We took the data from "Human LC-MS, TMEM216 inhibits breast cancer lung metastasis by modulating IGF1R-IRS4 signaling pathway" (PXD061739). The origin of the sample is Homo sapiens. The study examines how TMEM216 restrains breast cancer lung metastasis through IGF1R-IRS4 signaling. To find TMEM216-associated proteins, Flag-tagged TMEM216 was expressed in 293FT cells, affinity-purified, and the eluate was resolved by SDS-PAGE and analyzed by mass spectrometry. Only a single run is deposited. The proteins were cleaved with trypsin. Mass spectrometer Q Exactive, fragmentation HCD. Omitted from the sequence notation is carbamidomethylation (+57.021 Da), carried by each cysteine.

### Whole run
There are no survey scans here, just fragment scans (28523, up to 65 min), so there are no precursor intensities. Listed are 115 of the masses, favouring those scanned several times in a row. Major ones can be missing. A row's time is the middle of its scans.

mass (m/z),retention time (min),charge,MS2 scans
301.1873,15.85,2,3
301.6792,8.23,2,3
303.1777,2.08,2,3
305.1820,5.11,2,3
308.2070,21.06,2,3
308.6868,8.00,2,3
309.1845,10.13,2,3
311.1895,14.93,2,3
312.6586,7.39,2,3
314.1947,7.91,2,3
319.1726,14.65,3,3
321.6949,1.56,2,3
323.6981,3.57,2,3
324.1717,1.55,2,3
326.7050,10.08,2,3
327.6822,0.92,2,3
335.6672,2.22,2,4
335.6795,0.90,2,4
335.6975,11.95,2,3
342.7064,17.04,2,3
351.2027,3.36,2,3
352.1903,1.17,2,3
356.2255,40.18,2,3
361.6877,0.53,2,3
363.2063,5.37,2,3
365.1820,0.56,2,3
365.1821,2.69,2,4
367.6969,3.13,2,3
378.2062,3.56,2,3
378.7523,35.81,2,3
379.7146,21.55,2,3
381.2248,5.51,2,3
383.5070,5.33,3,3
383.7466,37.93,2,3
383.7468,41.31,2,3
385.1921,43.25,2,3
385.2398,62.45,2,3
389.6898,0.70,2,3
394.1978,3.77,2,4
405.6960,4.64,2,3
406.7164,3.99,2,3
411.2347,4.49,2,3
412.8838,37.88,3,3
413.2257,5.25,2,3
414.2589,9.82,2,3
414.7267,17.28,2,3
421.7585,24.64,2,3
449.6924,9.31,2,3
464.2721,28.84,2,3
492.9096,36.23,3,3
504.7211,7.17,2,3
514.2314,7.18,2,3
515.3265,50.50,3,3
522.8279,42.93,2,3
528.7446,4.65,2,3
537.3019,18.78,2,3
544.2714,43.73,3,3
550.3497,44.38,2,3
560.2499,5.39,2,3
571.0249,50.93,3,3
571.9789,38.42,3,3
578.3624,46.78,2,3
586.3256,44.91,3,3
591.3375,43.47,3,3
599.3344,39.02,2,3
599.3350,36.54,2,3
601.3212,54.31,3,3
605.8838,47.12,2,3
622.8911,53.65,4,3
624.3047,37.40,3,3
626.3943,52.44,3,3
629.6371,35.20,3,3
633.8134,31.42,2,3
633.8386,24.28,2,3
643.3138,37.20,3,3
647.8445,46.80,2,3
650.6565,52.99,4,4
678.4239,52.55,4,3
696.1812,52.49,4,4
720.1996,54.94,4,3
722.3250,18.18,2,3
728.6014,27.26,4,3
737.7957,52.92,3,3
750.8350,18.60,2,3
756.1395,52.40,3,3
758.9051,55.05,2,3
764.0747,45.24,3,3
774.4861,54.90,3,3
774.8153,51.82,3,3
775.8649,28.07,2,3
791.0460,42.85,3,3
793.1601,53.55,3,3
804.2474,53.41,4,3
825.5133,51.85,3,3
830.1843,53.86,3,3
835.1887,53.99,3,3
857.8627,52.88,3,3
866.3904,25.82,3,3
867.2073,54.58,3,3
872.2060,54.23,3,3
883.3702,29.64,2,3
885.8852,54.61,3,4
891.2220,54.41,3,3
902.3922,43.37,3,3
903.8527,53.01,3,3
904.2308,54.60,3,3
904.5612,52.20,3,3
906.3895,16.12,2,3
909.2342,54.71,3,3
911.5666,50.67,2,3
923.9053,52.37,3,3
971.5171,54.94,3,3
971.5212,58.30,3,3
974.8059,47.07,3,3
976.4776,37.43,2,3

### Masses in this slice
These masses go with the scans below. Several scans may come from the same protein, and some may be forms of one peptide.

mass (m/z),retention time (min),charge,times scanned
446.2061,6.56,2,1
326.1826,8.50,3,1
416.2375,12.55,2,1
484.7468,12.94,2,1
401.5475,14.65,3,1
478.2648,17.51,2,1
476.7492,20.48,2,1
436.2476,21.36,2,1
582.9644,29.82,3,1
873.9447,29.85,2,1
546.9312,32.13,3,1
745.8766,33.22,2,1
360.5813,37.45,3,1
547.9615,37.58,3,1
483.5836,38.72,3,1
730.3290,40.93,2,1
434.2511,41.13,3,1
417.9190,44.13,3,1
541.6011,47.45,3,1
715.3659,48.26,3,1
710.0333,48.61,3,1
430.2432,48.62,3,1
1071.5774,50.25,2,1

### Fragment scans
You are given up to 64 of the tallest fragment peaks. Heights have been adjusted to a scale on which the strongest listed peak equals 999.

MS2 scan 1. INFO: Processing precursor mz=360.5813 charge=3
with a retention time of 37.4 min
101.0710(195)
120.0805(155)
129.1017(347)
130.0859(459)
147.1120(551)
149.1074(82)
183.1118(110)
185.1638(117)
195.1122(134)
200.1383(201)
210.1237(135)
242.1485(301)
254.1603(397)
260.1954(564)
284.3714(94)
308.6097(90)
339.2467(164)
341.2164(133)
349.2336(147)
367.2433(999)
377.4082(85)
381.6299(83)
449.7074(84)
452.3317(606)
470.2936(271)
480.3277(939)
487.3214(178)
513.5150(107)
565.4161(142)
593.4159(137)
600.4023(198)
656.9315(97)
Annotation: y1+ (147.1120), y2+ (260.1954), y4+ (487.3214), y5+ (600.4023), b2+ (254.1603), b3+ (367.2433), b4+ (480.3277), b5+ (593.4159), y1-H2O+ (129.1017), y1-NH3+ (130.0859), y4-NH3+ (470.2936), b3-H2O+ (349.2336), a3+ (339.2467), a4+ (452.3317), a5+ (565.4161), internal LQ (242.1485), internal LQV (341.2164), immonium Q (101.0710)
Possible peptides:
1. RPLLLQVLK	0.99

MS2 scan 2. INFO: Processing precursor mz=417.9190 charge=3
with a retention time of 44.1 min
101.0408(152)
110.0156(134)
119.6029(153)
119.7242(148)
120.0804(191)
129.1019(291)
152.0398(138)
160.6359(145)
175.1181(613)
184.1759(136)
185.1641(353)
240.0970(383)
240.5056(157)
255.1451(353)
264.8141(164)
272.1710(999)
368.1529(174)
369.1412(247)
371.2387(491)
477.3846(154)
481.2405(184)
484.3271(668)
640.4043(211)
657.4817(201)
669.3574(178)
Annotation: y1+ (175.1181), y2+ (272.1710), y3+ (371.2387), y4+ (484.3271), y6+ (640.4043), b6+ (669.3574), y2-NH3+ (255.1451), b2-NH3+ (240.0970), b3-H2O+ (368.1529), b3-NH3+ (369.1412), b4-H2O+ (481.2405)
Possible peptides:
1. QQEILGVLVPR	0.99

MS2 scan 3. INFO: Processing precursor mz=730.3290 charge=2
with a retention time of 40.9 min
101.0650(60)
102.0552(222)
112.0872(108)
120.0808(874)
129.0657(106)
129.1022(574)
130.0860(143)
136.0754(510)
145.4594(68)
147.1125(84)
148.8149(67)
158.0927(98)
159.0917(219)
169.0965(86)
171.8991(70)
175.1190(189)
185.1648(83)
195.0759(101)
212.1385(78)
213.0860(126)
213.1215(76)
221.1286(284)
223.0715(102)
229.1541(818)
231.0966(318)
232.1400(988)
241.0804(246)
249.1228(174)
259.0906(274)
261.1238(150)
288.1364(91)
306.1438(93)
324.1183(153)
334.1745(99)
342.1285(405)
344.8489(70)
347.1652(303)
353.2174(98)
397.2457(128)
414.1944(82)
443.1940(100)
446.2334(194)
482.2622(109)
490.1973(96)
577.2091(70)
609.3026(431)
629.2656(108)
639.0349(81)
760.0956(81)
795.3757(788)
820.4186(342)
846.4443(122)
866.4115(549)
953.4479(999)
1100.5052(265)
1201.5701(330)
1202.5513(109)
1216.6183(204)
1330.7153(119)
Annotation: y1+ (175.1190), y2+ (232.1400), y3+ (347.1652), y4+ (446.2334), y5+ (609.3026), y6+ (795.3757), y7+ (866.4115), y8+ (953.4479), y9+ (1100.5052), y10+ (1201.5701), b2+ (259.0906), y1-NH3+ (158.0927), b2-H2O+ (241.0804), b3-H2O+ (342.1285), a1+ (102.0552), a2+ (231.0966), internal TF-CO (221.1286), internal TF (249.1228), internal FSA (306.1438), immonium R-NH3 (112.0872), immonium F (120.0808), immonium Y (136.0754), immonium W (159.0917)
Possible peptides:
1. EETFSAWYVDGR	0.99

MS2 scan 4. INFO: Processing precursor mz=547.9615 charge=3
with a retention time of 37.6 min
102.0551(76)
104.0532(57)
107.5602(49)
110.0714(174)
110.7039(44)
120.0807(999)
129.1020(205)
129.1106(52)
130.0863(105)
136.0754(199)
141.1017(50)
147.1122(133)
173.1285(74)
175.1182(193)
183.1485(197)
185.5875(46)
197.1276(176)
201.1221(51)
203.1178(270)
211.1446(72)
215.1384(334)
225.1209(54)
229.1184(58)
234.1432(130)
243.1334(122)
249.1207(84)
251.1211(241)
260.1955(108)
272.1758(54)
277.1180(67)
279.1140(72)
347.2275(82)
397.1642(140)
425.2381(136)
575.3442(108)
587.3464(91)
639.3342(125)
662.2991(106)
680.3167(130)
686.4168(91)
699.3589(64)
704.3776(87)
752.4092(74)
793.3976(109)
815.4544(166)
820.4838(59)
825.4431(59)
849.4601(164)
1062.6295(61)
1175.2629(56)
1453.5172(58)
Annotation: y1+ (147.1122), y2+ (260.1955), y5+ (639.3342), y6+ (752.4092), y7+ (849.4601), y7++ (425.2381), b3+ (397.1642), b6+ (680.3167), b7+ (793.3976), y1-H2O+ (129.1020), y1-NH3+ (130.0863), b6-H2O+ (662.2991), immonium E (102.0551), immonium H (110.0714), immonium Y (136.0754)
Possible peptides:
1. VCHPSVLPIYSELK	0.99

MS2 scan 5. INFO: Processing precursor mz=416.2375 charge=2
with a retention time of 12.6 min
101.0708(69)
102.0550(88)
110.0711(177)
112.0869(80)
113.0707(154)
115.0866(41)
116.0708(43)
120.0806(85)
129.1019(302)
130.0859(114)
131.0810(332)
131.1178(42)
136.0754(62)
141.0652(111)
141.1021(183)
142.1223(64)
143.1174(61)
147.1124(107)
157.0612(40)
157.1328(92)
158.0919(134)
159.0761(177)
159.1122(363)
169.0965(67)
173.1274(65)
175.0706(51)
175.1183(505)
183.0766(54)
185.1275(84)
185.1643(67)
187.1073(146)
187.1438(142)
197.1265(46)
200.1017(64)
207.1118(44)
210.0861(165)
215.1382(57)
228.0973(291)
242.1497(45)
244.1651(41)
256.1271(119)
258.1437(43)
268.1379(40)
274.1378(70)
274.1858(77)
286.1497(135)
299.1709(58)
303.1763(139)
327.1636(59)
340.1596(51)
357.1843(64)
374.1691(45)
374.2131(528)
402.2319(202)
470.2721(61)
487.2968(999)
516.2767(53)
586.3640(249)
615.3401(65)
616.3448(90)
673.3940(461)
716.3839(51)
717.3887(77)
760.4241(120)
Annotation: y1+ (175.1183), y2+ (303.1763), y3+ (374.2131), y4+ (487.2968), y5+ (586.3640), y6+ (673.3940), y7+ (760.4241), b2+ (159.0761), y1-NH3+ (158.0919), y2-NH3+ (286.1497), y3-NH3+ (357.1843), y4-NH3+ (470.2721), b2-H2O+ (141.0652), b3-H2O+ (228.0973), b4-H2O+ (327.1636), a2+ (131.0810), internal SS-H2O (157.0612), internal LA-CO (157.1328), internal SV-CO (159.1122), internal SV-H2O (169.0965), internal SS (175.0706), internal LA (185.1275), internal SV (187.1073), internal AQ (200.1017), internal SSV-H2O (256.1271), internal SSV (274.1378), immonium Q (101.0708), immonium R-NH3 (112.0869)
Possible peptides:
1. ASSVLAQR	0.99

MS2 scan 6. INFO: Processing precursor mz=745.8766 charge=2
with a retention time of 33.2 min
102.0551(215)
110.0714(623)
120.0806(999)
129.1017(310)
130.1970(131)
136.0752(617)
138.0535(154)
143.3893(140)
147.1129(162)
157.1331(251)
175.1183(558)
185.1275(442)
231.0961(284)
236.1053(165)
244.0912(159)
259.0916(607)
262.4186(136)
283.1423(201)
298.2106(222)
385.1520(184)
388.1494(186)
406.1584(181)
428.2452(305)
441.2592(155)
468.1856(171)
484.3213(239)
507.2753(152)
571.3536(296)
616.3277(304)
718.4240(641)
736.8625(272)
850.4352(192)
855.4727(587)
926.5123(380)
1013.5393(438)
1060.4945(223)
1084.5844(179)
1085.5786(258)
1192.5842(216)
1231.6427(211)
Annotation: y1+ (175.1183), y4+ (484.3213), y5+ (571.3536), y6+ (718.4240), y7+ (855.4727), y7++ (428.2452), y8+ (926.5123), y9+ (1013.5393), y9++ (507.2753), y10+ (1084.5844), y11+ (1231.6427), y11++ (616.3277), b2+ (259.0916), b3+ (406.1584), b3-H2O+ (388.1494), a1+ (102.0551), a2+ (231.0961), precursor-NH3++ (736.8625), immonium H (110.0714), immonium F (120.0806), y10+ 13C (1085.5786)
Possible peptides:
1. EEFASAHFSPVLR with an M+1 precursor	0.99

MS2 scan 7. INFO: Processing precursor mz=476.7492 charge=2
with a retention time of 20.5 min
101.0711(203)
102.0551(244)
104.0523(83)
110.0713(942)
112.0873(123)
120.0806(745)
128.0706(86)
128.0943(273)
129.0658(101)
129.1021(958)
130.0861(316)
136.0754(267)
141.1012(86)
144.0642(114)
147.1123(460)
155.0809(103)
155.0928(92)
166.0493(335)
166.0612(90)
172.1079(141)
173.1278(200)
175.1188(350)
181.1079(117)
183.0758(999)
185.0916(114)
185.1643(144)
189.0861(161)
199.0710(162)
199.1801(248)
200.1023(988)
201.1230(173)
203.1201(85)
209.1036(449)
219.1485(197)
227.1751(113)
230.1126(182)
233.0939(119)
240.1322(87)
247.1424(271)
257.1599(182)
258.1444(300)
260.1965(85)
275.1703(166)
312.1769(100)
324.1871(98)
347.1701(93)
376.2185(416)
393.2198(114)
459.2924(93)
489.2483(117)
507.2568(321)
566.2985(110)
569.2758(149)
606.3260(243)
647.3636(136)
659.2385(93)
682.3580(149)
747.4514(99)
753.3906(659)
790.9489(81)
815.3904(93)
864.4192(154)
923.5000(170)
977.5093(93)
Annotation: y1+ (147.1123), y2+ (275.1703), y3+ (376.2185), y4+ (507.2568), y5+ (606.3260), y6+ (753.3906), b2+ (200.1023), b3+ (347.1701), y1-H2O+ (129.1021), y1-NH3+ (130.0861), y2-H2O+ (257.1599), y2-NH3+ (258.1444), y4-H2O+ (489.2483), y7-NH3+ (864.4192), b2-NH3+ (183.0758), a2+ (172.1079), internal FV-CO (219.1485), internal TQ (230.1126), internal MT (233.0939), internal FV (247.1424), immonium Q (101.0711), immonium M (104.0523), immonium F (120.0806)
Possible peptides:
1. AQFVMTQK	0.99

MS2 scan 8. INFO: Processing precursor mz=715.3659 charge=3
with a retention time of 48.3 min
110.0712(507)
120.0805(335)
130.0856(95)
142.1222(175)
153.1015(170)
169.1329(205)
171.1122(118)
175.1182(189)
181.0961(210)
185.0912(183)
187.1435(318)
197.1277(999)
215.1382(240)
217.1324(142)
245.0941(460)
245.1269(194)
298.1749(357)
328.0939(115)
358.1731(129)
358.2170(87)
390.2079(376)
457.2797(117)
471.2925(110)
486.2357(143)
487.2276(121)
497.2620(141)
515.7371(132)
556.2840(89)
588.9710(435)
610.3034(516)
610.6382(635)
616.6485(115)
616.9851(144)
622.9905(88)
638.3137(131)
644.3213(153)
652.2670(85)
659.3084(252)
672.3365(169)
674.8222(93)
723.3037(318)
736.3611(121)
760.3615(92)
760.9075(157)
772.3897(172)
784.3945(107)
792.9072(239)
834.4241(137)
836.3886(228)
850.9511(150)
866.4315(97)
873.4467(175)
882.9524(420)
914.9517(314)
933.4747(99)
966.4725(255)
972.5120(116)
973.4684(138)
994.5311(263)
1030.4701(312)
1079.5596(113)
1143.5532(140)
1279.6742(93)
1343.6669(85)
Annotation: y1+ (175.1182), y3+ (390.2079), y5+ (652.2670), y6+ (723.3037), y7+ (836.3886), y8++ (487.2276), y9+ (1030.4701), y9++ (515.7371), y10+ (1143.5532), y12+ (1343.6669), y12++ (672.3365), y13++ (736.3611), y14++ (792.9072), y15++ (866.4315), y16++ (914.9517), y16+++ (610.3034), b2+ (215.1382), y6-CH4SO+ (659.3084), y7-CH4SO+ (772.3897), y9-CH4SO+ (966.4725), y10-CH4SO+ (1079.5596), y12-CH4SO+ (1279.6742), y14-CH4SO++ (760.9075), y15-CH4SO++ (834.4241), y16-CH4SO++ (882.9524), b2-H2O+ (197.1277), b3-H2O+ (298.1749), b7-NH3+ (784.3945), a2+ (187.1435), internal LG (171.1122), internal PM(+15.99) (245.0941), internal PM(+15.99)LQ (486.2357), immonium H (110.0712), y16+++ 13C (610.6382)
Possible peptides:
1. LTTPM(+15.99)LQSLLGHLAM(+15.99)DSQR	0.99

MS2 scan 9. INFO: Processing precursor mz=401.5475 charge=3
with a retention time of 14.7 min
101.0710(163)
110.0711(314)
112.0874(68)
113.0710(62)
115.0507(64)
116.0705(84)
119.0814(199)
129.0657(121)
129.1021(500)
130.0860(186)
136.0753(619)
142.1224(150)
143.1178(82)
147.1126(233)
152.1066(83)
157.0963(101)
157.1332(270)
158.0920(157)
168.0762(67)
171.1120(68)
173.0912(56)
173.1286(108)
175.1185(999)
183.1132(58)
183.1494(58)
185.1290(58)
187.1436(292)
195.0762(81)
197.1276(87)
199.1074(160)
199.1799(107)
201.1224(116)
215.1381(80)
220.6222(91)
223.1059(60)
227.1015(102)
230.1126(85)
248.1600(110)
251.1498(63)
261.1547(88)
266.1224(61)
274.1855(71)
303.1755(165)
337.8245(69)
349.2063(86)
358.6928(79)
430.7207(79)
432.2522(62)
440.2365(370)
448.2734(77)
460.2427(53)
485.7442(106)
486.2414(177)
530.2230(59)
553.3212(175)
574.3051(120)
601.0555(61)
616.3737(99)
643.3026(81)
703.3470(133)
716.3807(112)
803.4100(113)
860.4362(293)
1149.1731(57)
Annotation: y1+ (175.1185), y2+ (303.1755), y3+ (440.2365), y3++ (220.6222), y4+ (553.3212), y5+ (716.3807), y5++ (358.6928), y6+ (803.4100), y7+ (860.4362), y7++ (430.7207), b2+ (215.1381), y1-NH3+ (158.0920), y8-H2O++ (485.7442), y8-NH3++ (486.2414), b2-H2O+ (197.1276), a2+ (187.1436), internal TQ (230.1126), internal LH (251.1498), internal HQ (266.1224), immonium Q (101.0710), immonium H (110.0711), immonium R-NH3 (112.0874), immonium Y (136.0753)
Possible peptides:
1. LTQGSYLHQR	0.99

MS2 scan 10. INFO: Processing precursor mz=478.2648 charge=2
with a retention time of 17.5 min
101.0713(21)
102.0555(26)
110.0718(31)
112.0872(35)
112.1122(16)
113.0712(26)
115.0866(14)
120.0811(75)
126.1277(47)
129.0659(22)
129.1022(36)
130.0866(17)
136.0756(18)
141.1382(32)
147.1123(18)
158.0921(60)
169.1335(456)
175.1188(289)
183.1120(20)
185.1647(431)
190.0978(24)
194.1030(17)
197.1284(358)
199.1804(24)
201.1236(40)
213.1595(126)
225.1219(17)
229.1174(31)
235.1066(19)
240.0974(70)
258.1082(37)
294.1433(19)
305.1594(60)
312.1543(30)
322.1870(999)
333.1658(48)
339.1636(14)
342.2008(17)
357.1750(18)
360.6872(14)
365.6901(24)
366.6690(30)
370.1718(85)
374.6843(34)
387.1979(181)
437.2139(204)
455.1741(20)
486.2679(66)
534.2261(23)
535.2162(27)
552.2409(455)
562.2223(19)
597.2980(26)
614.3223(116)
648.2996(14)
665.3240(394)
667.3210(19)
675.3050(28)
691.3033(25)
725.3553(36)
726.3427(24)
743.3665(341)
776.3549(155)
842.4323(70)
Annotation: y1+ (175.1188), y3+ (387.1979), y4+ (486.2679), y5+ (614.3223), y6+ (743.3665), y7+ (842.4323), b2+ (213.1595), b3+ (342.2008), y1-NH3+ (158.0921), y3-NH3+ (370.1718), y5-NH3+ (597.2980), y6-H2O+ (725.3553), y6-NH3+ (726.3427), a2+ (185.1647), internal VPD (312.1543), internal VEQ-H2O (339.1636), internal VEQ (357.1750), immonium Q (101.0713), immonium E (102.0555), immonium R-NH3 (112.0872)
Possible peptides:
1. LVEQVPDR	0.99

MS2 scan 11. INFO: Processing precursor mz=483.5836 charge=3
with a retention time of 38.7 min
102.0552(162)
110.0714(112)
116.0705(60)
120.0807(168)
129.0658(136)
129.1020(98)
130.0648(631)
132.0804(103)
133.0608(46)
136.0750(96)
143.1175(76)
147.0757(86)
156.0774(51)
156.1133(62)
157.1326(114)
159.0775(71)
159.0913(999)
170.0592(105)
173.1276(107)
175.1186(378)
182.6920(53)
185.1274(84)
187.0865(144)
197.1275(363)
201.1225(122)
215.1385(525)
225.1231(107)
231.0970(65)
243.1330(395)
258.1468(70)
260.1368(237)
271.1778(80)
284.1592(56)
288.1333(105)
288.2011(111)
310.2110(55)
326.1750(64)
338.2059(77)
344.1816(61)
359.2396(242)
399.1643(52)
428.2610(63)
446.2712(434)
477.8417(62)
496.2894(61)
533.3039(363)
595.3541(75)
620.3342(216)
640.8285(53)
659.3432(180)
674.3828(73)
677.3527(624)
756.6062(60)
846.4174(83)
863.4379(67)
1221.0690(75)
Annotation: y1+ (175.1186), y2+ (288.2011), y3+ (359.2396), y4+ (446.2712), y5+ (533.3039), y6+ (620.3342), y7+ (677.3527), y8+ (863.4379), b2+ (243.1330), y2-NH3+ (271.1778), y4-H2O+ (428.2610), y5-H2O++ (258.1468), y7-H2O+ (659.3432), y8-NH3+ (846.4174), b2-H2O+ (225.1231), b3-H2O+ (338.2059), a1+ (102.0552), a2+ (215.1385), internal AI-CO (157.1326), internal SA (159.0775), internal AI (185.1274), internal ET (231.0970), internal TW-CO (260.1368), internal TW (288.1333), internal LET (344.1816), immonium W (159.0913)
Possible peptides:
1. ELLETWGSSSAIR	0.99

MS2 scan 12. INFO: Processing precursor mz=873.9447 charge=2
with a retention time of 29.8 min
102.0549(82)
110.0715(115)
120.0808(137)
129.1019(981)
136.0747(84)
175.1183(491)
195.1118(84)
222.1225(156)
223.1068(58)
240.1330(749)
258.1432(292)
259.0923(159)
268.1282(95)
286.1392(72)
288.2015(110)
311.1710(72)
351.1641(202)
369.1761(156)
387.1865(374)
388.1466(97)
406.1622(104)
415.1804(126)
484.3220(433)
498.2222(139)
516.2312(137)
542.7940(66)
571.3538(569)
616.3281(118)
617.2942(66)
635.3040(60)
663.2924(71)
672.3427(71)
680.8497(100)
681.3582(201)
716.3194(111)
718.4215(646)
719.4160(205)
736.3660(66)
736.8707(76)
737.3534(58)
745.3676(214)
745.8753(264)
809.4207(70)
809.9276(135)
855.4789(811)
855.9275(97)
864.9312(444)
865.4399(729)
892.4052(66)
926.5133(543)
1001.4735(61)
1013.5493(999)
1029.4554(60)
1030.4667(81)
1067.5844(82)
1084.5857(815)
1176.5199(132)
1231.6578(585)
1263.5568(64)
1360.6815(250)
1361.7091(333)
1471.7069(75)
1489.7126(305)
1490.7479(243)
Annotation: y1+ (175.1183), y2+ (288.2015), y4+ (484.3220), y5+ (571.3538), y6+ (718.4215), y7+ (855.4789), y8+ (926.5133), y9+ (1013.5493), y10+ (1084.5857), y10++ (542.7940), y11+ (1231.6578), y11++ (616.3281), y12+ (1360.6815), y12++ (680.8497), y13+ (1489.7126), y13++ (745.3676), y14++ (809.4207), b2+ (258.1432), b3+ (387.1865), b4+ (516.2312), b5+ (663.2924), b8+ (892.4052), b9+ (1029.4554), b10+ (1176.5199), b11+ (1263.5568), y12-NH3++ (672.3427), y13-H2O+ (1471.7069), y13-H2O++ (736.3660), b2-H2O+ (240.1330), b3-H2O+ (369.1761), b4-H2O+ (498.2222), b6-H2O+ (716.3194), a1+ (102.0549), a5+ (635.3040), precursor-H2O++ (864.9312), precursor-NH3++ (865.4399), internal EE (259.0923), immonium H (110.0715), immonium F (120.0808), y13-H2O++ 13C (736.8707), y13++ 13C (745.8753), y14++ 13C (809.9276)
Possible peptides:
1. EKEEFASAHFSPVLR	0.99

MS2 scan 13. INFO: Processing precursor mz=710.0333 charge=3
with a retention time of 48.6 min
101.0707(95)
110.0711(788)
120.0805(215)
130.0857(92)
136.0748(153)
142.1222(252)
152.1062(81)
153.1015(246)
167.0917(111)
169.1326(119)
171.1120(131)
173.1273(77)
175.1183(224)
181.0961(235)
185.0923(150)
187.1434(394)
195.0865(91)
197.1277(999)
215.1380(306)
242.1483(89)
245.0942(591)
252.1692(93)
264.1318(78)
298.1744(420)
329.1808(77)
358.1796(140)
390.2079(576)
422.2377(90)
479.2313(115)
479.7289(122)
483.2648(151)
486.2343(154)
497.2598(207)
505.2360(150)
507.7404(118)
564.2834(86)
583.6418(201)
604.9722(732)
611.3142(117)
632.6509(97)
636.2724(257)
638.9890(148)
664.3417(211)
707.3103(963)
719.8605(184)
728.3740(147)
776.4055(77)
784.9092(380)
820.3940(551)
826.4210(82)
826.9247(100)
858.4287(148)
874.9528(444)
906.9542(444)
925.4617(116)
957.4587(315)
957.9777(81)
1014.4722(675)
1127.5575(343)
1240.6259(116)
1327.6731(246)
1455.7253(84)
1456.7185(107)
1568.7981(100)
Compared with scan 8, the neutral mass is about 16.00 Da lighter. The peaks in common include scan 8's b2+, y1+ and y3+. Shifted by that mass, divided by the ion's charge: that scan's y5+ to 636.2724, y6+ to 707.3103, y7+ to 820.3940, y8++ to 479.2313, y9+ to 1014.4722.
Annotation: y1+ (175.1183), y3+ (390.2079), y4+ (505.2360), y5+ (636.2724), y6+ (707.3103), y7+ (820.3940), y8+ (957.4587), y8++ (479.2313), y9+ (1014.4722), y9++ (507.7404), y10+ (1127.5575), y10++ (564.2834), y12+ (1327.6731), y12++ (664.3417), y13+ (1455.7253), y13++ (728.3740), y14+ (1568.7981), y14++ (784.9092), y15++ (858.4287), y16++ (906.9542), y16+++ (604.9722), b2+ (215.1380), y13-NH3++ (719.8605), y14-NH3++ (776.4055), y16-CH4SO++ (874.9528), b2-H2O+ (197.1277), b3-H2O+ (298.1744), a2+ (187.1434), internal GH-CO (167.0917), internal LG (171.1120), internal GH (195.0865), internal LQ (242.1483), internal PM(+15.99) (245.0942), internal LQS (329.1808), internal PM(+15.99)L (358.1796), internal PM(+15.99)LQ (486.2343), immonium Q (101.0707), immonium H (110.0711), y8++ 13C (479.7289), y13+ 13C (1456.7185)
Possible peptides:
1. LTTPM(+15.99)LQSLLGHLAMDSQR	0.99

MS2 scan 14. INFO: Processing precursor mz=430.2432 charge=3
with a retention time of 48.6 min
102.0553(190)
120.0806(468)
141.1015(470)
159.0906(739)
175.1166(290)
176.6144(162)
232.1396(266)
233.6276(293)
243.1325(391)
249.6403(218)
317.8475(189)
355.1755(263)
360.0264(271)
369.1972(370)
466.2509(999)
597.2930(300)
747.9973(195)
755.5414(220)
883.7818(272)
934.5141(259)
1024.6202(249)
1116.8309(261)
Annotation: y1+ (175.1166), y2+ (232.1396), y3+ (369.1972), y4+ (466.2509), y4++ (233.6276), b3+ (355.1755), b5+ (597.2930), a2+ (141.1015), internal LE (243.1325), immonium E (102.0553), immonium W (159.0906)
Possible peptides:
1. PAWLELLPHGR	0.99

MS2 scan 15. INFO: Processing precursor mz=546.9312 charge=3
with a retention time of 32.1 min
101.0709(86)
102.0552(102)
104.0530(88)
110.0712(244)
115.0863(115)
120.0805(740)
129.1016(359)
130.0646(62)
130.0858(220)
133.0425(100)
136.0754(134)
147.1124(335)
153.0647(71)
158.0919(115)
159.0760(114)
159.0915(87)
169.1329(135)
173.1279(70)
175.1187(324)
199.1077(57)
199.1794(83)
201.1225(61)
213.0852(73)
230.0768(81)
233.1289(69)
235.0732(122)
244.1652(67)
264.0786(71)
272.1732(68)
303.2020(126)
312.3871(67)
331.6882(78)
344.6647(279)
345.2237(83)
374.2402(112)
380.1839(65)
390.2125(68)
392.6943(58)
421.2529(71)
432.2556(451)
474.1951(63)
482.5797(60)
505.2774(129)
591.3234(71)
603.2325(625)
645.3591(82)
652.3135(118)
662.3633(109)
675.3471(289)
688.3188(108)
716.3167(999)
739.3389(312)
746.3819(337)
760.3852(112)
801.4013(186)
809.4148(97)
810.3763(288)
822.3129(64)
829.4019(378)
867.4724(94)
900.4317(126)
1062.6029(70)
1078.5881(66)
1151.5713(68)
Annotation: y1+ (147.1124), y3+ (303.2020), y4+ (374.2402), y5+ (505.2774), y6+ (652.3135), y7+ (739.3389), y8+ (810.3763), b4+ (474.1951), b5+ (603.2325), b6+ (716.3167), b7+ (829.4019), b8+ (900.4317), y1-H2O+ (129.1016), y1-NH3+ (130.0858), y7-CH4SO+ (675.3471), y8-CH4SO+ (746.3819), a6+ (688.3188), a7+ (801.4013), immonium E (102.0552), immonium M (104.0530)
Possible peptides:
1. DSRDELLASM(+15.99)MAGVK	0.95
Further peaks fit a co-eluting peptide: TPLHAAAFADNVSGLR/3 at m/z 547.29, with y1+ (175.1187), b2+ (199.1077), y3+ (345.2237), y4+ (432.2556), b6+ (591.3234), b7+ (662.3633)

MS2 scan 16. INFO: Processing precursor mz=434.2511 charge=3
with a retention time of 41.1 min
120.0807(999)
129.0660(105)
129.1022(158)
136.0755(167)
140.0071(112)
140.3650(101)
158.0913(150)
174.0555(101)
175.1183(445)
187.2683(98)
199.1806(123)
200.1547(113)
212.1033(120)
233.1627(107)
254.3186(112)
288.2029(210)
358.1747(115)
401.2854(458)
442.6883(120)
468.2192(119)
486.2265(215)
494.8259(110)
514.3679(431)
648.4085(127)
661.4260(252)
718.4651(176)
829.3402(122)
Annotation: y1+ (175.1183), y2+ (288.2029), y3+ (401.2854), y4+ (514.3679), y6+ (718.4651), b3+ (358.1747), b4+ (486.2265), y1-NH3+ (158.0913), b4-H2O+ (468.2192), immonium F (120.0807)
Possible peptides:
1. QQTQPGFILLR	0.99

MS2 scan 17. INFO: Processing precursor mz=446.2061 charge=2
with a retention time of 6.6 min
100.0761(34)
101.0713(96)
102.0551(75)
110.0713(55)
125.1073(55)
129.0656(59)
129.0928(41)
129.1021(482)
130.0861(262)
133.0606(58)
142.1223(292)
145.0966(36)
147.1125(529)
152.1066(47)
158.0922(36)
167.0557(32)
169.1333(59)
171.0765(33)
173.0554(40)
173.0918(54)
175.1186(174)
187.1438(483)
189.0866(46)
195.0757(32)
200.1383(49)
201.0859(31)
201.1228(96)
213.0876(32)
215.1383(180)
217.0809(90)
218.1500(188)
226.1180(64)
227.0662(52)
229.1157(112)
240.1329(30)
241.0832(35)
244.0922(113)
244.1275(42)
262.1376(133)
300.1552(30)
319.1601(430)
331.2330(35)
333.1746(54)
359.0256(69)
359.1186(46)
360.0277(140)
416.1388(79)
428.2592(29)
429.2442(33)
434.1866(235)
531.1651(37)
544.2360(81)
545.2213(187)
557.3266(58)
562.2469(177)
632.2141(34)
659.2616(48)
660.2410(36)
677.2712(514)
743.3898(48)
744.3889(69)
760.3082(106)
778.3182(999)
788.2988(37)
Annotation: y1+ (147.1125), y2+ (262.1376), y3+ (319.1601), y4+ (434.1866), y5+ (562.2469), y6+ (677.2712), y7+ (778.3182), b2+ (215.1383), y1-H2O+ (129.1021), y1-NH3+ (130.0861), y2-H2O+ (244.1275), y5-H2O+ (544.2360), y5-NH3+ (545.2213), y6-H2O+ (659.2616), y6-NH3+ (660.2410), y7-H2O+ (760.3082), a2+ (187.1438), internal DG (173.0554), internal TD-CO (189.0866), internal TD (217.0809), internal DQ (244.0922), internal DQD (359.1186), internal DQDG (416.1388), immonium Q (101.0713)
Possible peptides:
1. ITDQDGDK	0.99

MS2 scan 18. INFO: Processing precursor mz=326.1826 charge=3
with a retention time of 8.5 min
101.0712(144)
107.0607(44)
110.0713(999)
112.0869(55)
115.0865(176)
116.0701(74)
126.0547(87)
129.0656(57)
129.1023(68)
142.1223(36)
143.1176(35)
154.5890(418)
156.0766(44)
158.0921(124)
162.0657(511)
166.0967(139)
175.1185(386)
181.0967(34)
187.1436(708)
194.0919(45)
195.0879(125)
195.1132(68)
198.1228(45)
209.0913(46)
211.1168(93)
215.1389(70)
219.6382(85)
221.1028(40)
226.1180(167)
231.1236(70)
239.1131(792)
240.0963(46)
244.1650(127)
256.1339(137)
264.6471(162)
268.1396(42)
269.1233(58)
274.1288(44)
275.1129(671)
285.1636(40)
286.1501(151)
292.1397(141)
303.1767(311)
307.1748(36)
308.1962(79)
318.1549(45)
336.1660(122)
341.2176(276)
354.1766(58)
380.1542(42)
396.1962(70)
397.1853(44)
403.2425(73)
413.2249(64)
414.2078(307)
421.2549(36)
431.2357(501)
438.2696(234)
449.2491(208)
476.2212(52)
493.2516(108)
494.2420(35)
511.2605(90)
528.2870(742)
Annotation: y1+ (175.1185), y2+ (303.1767), y3+ (431.2357), y4+ (528.2870), y4++ (264.6471), b2+ (239.1131), b3+ (336.1660), b4+ (449.2491), y1-NH3+ (158.0921), y2-H2O+ (285.1636), y2-NH3+ (286.1501), y3-H2O+ (413.2249), y3-NH3+ (414.2078), y4-NH3+ (511.2605), y4-NH3++ (256.1339), b2-H2O+ (221.1028), b3-H2O+ (318.1549), a2+ (211.1168), a4+ (421.2549), internal PQ-CO (198.1228), internal PQ (226.1180), internal PLP (308.1962), internal PQQ (354.1766), immonium Q (101.0712), immonium H (110.0713), immonium R-NH3 (112.0869)
Possible peptides:
1. HTPLPQQR	0.99

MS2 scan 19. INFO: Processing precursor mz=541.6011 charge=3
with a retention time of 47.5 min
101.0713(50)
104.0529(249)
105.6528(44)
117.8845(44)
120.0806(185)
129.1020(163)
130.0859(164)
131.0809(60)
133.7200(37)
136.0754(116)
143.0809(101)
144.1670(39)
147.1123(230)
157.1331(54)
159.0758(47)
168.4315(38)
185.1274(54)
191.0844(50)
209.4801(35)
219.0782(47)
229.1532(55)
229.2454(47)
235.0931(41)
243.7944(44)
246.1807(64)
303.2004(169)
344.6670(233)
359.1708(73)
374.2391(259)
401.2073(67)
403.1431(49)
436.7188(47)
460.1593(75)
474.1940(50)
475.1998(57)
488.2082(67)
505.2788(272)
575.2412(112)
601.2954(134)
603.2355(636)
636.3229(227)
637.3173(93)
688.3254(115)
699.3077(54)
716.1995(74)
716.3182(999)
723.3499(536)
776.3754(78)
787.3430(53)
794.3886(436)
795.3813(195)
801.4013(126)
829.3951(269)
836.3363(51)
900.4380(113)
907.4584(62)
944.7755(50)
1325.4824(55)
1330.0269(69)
Relative to scan 15, the neutral mass is about 15.99 Da lighter. Recurring here: scan 15's b5+, b6+, b7+, b8+, y1+, y3+, y4+ and y5+. Moved by the same mass: that scan's y6+ to 636.3229, y7+ to 723.3499, y8+ to 794.3886.
Annotation: y1+ (147.1123), y2+ (246.1807), y3+ (303.2004), y4+ (374.2391), y5+ (505.2788), y6+ (636.3229), y7+ (723.3499), y8+ (794.3886), b4+ (474.1940), b5+ (603.2355), b6+ (716.3182), b7+ (829.3951), b8+ (900.4380), y1-H2O+ (129.1020), y1-NH3+ (130.0859), y2-NH3+ (229.1532), y8-H2O+ (776.3754), a5+ (575.2412), a6+ (688.3254), internal AS-CO (131.0809), internal LA-CO (157.1331), internal AS (159.0758), internal LA (185.1274), internal SM-CO (191.0844), internal SM (219.0782), internal MAGV (359.1708), internal SRDE (488.2082), immonium M (104.0529)
Possible peptides:
1. DSRDELLASMMAGVK	0.99

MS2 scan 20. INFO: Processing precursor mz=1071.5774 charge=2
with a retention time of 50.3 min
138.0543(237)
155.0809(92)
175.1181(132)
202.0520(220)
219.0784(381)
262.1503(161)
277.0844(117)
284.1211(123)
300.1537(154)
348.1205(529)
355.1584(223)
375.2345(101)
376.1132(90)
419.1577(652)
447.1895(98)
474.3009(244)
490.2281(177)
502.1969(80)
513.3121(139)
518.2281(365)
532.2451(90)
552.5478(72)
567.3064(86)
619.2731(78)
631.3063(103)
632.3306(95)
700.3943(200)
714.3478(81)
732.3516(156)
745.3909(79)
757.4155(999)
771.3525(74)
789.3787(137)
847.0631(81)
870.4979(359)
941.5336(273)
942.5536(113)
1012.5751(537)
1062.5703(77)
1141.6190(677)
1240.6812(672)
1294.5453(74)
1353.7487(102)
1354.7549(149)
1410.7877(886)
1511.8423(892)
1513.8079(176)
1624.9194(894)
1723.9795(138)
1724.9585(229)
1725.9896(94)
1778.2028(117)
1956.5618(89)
Annotation: y1+ (175.1181), y2+ (262.1503), y3+ (375.2345), y4+ (474.3009), y6+ (700.3943), y7+ (757.4155), y8+ (870.4979), y9+ (941.5336), y10+ (1012.5751), y11+ (1141.6190), y12+ (1240.6812), y14+ (1410.7877), y15+ (1511.8423), y16+ (1624.9194), y17+ (1723.9795), b2+ (219.0784), b3+ (348.1205), b4+ (419.1577), b5+ (518.2281), b6+ (631.3063), b7+ (732.3516), b8+ (789.3787), b2-CH4SO+ (155.0809), b3-CH4SO+ (284.1211), b4-CH4SO+ (355.1584), b6-CH4SO+ (567.3064), b7-H2O+ (714.3478), a5+ (490.2281), precursor-H2O++ (1062.5703), internal M(+15.99)E (277.0844), internal EAV (300.1537), internal M(+15.99)EAV (447.1895)
Possible peptides:
1. AM(+15.99)EAVLTGLVEAALGPEVLSR	0.99

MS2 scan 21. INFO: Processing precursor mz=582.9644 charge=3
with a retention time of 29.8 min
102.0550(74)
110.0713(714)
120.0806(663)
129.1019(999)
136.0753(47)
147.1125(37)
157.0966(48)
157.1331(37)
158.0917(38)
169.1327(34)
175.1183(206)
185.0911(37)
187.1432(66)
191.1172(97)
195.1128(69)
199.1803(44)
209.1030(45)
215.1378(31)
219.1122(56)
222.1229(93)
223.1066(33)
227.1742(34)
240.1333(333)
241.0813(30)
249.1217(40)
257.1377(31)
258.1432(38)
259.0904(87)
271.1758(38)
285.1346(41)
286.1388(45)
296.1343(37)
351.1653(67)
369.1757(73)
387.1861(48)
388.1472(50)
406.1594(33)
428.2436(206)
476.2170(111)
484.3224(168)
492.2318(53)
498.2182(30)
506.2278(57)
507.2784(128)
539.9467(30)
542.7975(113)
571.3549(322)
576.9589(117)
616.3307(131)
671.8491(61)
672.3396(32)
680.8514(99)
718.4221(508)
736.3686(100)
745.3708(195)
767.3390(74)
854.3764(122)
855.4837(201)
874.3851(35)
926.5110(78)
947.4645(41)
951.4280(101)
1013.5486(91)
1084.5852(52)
Same neutral mass as scan 12, at another charge and at about the same time. Shared peaks include scan 12's y7+, y8+, y9+, y10+, y10++, y11++, y12++ and y13++.
Annotation: y1+ (175.1183), y4+ (484.3224), y5+ (571.3549), y6+ (718.4221), y7+ (855.4837), y7++ (428.2436), y8+ (926.5110), y9+ (1013.5486), y9++ (507.2784), y10+ (1084.5852), y10++ (542.7975), y11++ (616.3307), y12++ (680.8514), y13++ (745.3708), y14+++ (539.9467), b2+ (258.1432), b3+ (387.1861), y1-NH3+ (158.0917), y2-NH3+ (271.1758), y12-H2O++ (671.8491), y12-NH3++ (672.3396), y13-H2O++ (736.3686), b2-H2O+ (240.1333), b3-H2O+ (369.1757), b3-H2O++ (185.0911), b4-H2O+ (498.2182), b8-H2O+ (874.3851), b9-H2O++ (506.2278), a1+ (102.0550), precursor-H2O+++ (576.9589), internal FA-CO (191.1172), internal AH (209.1030), internal FA (219.1122), internal EE-H2O (241.0813), internal HF-CO (257.1377), internal EE (259.0904), internal HF (285.1346), internal SAH (296.1343), internal EEF-H2O (388.1472), internal EEF (406.1594), immonium H (110.0713), immonium F (120.0806)
Possible peptides:
1. EKEEFASAHFSPVLR	0.99

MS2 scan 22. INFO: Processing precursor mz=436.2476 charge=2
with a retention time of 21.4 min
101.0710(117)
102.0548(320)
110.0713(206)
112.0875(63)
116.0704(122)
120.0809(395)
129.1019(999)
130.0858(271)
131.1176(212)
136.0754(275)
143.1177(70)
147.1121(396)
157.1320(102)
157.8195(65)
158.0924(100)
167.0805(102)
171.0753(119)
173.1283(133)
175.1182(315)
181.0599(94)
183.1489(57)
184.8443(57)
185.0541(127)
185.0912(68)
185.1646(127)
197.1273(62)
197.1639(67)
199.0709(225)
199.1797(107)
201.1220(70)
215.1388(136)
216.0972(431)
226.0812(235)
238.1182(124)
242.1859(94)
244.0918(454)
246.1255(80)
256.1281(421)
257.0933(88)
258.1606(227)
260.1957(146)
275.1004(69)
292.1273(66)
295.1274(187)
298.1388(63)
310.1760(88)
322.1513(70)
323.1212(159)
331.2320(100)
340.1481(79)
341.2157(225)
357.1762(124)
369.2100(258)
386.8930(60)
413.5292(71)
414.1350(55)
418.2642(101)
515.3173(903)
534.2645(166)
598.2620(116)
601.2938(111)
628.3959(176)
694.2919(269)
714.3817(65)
Annotation: y1+ (147.1121), y2+ (260.1957), y3+ (331.2320), y4+ (418.2642), y5+ (515.3173), y5++ (258.1606), y6+ (628.3959), b2+ (244.0918), b3+ (357.1762), y1-H2O+ (129.1019), y1-NH3+ (130.0858), y2-H2O+ (242.1859), y4-NH3++ (201.1220), b2-H2O+ (226.0812), b3-NH3+ (340.1481), a2+ (216.0972), internal PSA-H2O (238.1182), internal PSA (256.1281), internal LPSA (369.2100), immonium E (102.0548)
Possible peptides:
1. NELPSAIK	0.99

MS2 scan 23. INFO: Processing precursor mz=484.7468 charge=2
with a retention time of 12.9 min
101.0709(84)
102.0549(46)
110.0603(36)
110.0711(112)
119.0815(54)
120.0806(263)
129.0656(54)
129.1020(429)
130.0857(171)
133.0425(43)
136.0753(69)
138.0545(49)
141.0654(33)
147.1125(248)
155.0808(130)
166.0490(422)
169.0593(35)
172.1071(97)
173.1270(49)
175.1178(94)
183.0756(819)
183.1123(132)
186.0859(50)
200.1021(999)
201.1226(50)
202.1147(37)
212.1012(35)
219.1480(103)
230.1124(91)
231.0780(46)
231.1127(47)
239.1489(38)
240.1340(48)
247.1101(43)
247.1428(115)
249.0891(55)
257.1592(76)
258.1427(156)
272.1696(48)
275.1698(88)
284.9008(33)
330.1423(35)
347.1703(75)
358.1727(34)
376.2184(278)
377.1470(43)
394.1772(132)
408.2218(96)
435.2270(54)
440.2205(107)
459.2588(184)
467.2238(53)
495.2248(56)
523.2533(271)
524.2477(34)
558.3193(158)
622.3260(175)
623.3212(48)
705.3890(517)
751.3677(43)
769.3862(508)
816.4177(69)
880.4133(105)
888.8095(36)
Against scan 7, this peptide measures about 16.00 Da heavier. Shared peaks include that scan's b2+, b3+, y1+, y2+ and y3+. Shifted by that mass: that scan's y4+ to 523.2533, y5+ to 622.3260, y6+ to 769.3862.
Annotation: y1+ (147.1125), y2+ (275.1698), y3+ (376.2184), y4+ (523.2533), y5+ (622.3260), y6+ (769.3862), b2+ (200.1021), b3+ (347.1703), y1-H2O+ (129.1020), y1-NH3+ (130.0857), y2-H2O+ (257.1592), y2-NH3+ (258.1427), y5-CH4SO+ (558.3193), y6-CH4SO+ (705.3890), y7-NH3+ (880.4133), y7-H2O++ (440.2205), b2-NH3+ (183.0756), b3-NH3+ (330.1423), a2+ (172.1071), internal TQ-H2O (212.1012), internal FV-CO (219.1480), internal TQ (230.1124), internal M(+15.99)T-H2O (231.0780), internal VM(+15.99) (247.1101), internal FV (247.1428), internal M(+15.99)T (249.0891), internal M(+15.99)TQ (377.1470), internal FVM(+15.99) (394.1772), internal FVM(+15.99)T (495.2248), immonium Q (101.0709), immonium F (120.0806)
Possible peptides:
1. AQFVM(+15.99)TQK	0.99

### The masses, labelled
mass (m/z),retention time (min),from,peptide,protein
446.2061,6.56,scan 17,ITDQDGDK,SLC38A1
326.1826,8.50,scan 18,HTPLPQQR,TELO2
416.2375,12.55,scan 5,ASSVLAQR,EI24
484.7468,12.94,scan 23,AQFVM(+15.99)TQK,TELO2
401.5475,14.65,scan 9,LTQGSYLHQR,TELO2
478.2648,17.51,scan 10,LVEQVPDR,TELO2
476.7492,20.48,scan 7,AQFVMTQK,TELO2
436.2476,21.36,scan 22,NELPSAIK,SLC38A1
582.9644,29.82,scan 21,EKEEFASAHFSPVLR,TELO2
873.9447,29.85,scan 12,EKEEFASAHFSPVLR,TELO2
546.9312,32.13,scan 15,DSRDELLASM(+15.99)MAGVK,TELO2
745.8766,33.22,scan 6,EEFASAHFSPVLR with an M+1 precursor,TELO2
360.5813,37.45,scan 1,RPLLLQVLK,TELO2
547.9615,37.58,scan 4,VCHPSVLPIYSELK,SLC38A1
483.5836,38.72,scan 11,ELLETWGSSSAIR,TELO2
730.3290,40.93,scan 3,EETFSAWYVDGR,SLC38A1
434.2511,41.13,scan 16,QQTQPGFILLR,TELO2
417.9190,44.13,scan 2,QQEILGVLVPR,TELO2
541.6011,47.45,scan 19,DSRDELLASMMAGVK,TELO2
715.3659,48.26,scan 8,LTTPM(+15.99)LQSLLGHLAM(+15.99)DSQR,TELO2
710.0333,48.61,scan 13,LTTPM(+15.99)LQSLLGHLAMDSQR,TELO2
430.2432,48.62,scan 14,PAWLELLPHGR,TELO2
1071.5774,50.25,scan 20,AM(+15.99)EAVLTGLVEAALGPEVLSR,TELO2

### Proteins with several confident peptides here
- Scans 1, 2, 6, 7, 8, 9, 10, 11, 12, 13, 14, 15, 16, 18, 19, 20, 21 and 23: 14 peptides of Telomere length regulation protein TEL2 homolog (TELO2, Q9Y4R8). These scans cover residues 50-64, 72-82, 143-153, 227-237, 241-250, 255-283, 295-302, 310-358 and 378-392 of its 837 residues.
- Scans 3, 4, 17 and 22: 4 peptides of Sodium-coupled neutral amino acid symporter 1 (SLC38A1, Q9H2H9). These scans cover residues 171-178, 184-195, 287-300 and 441-448 of its 487 residues.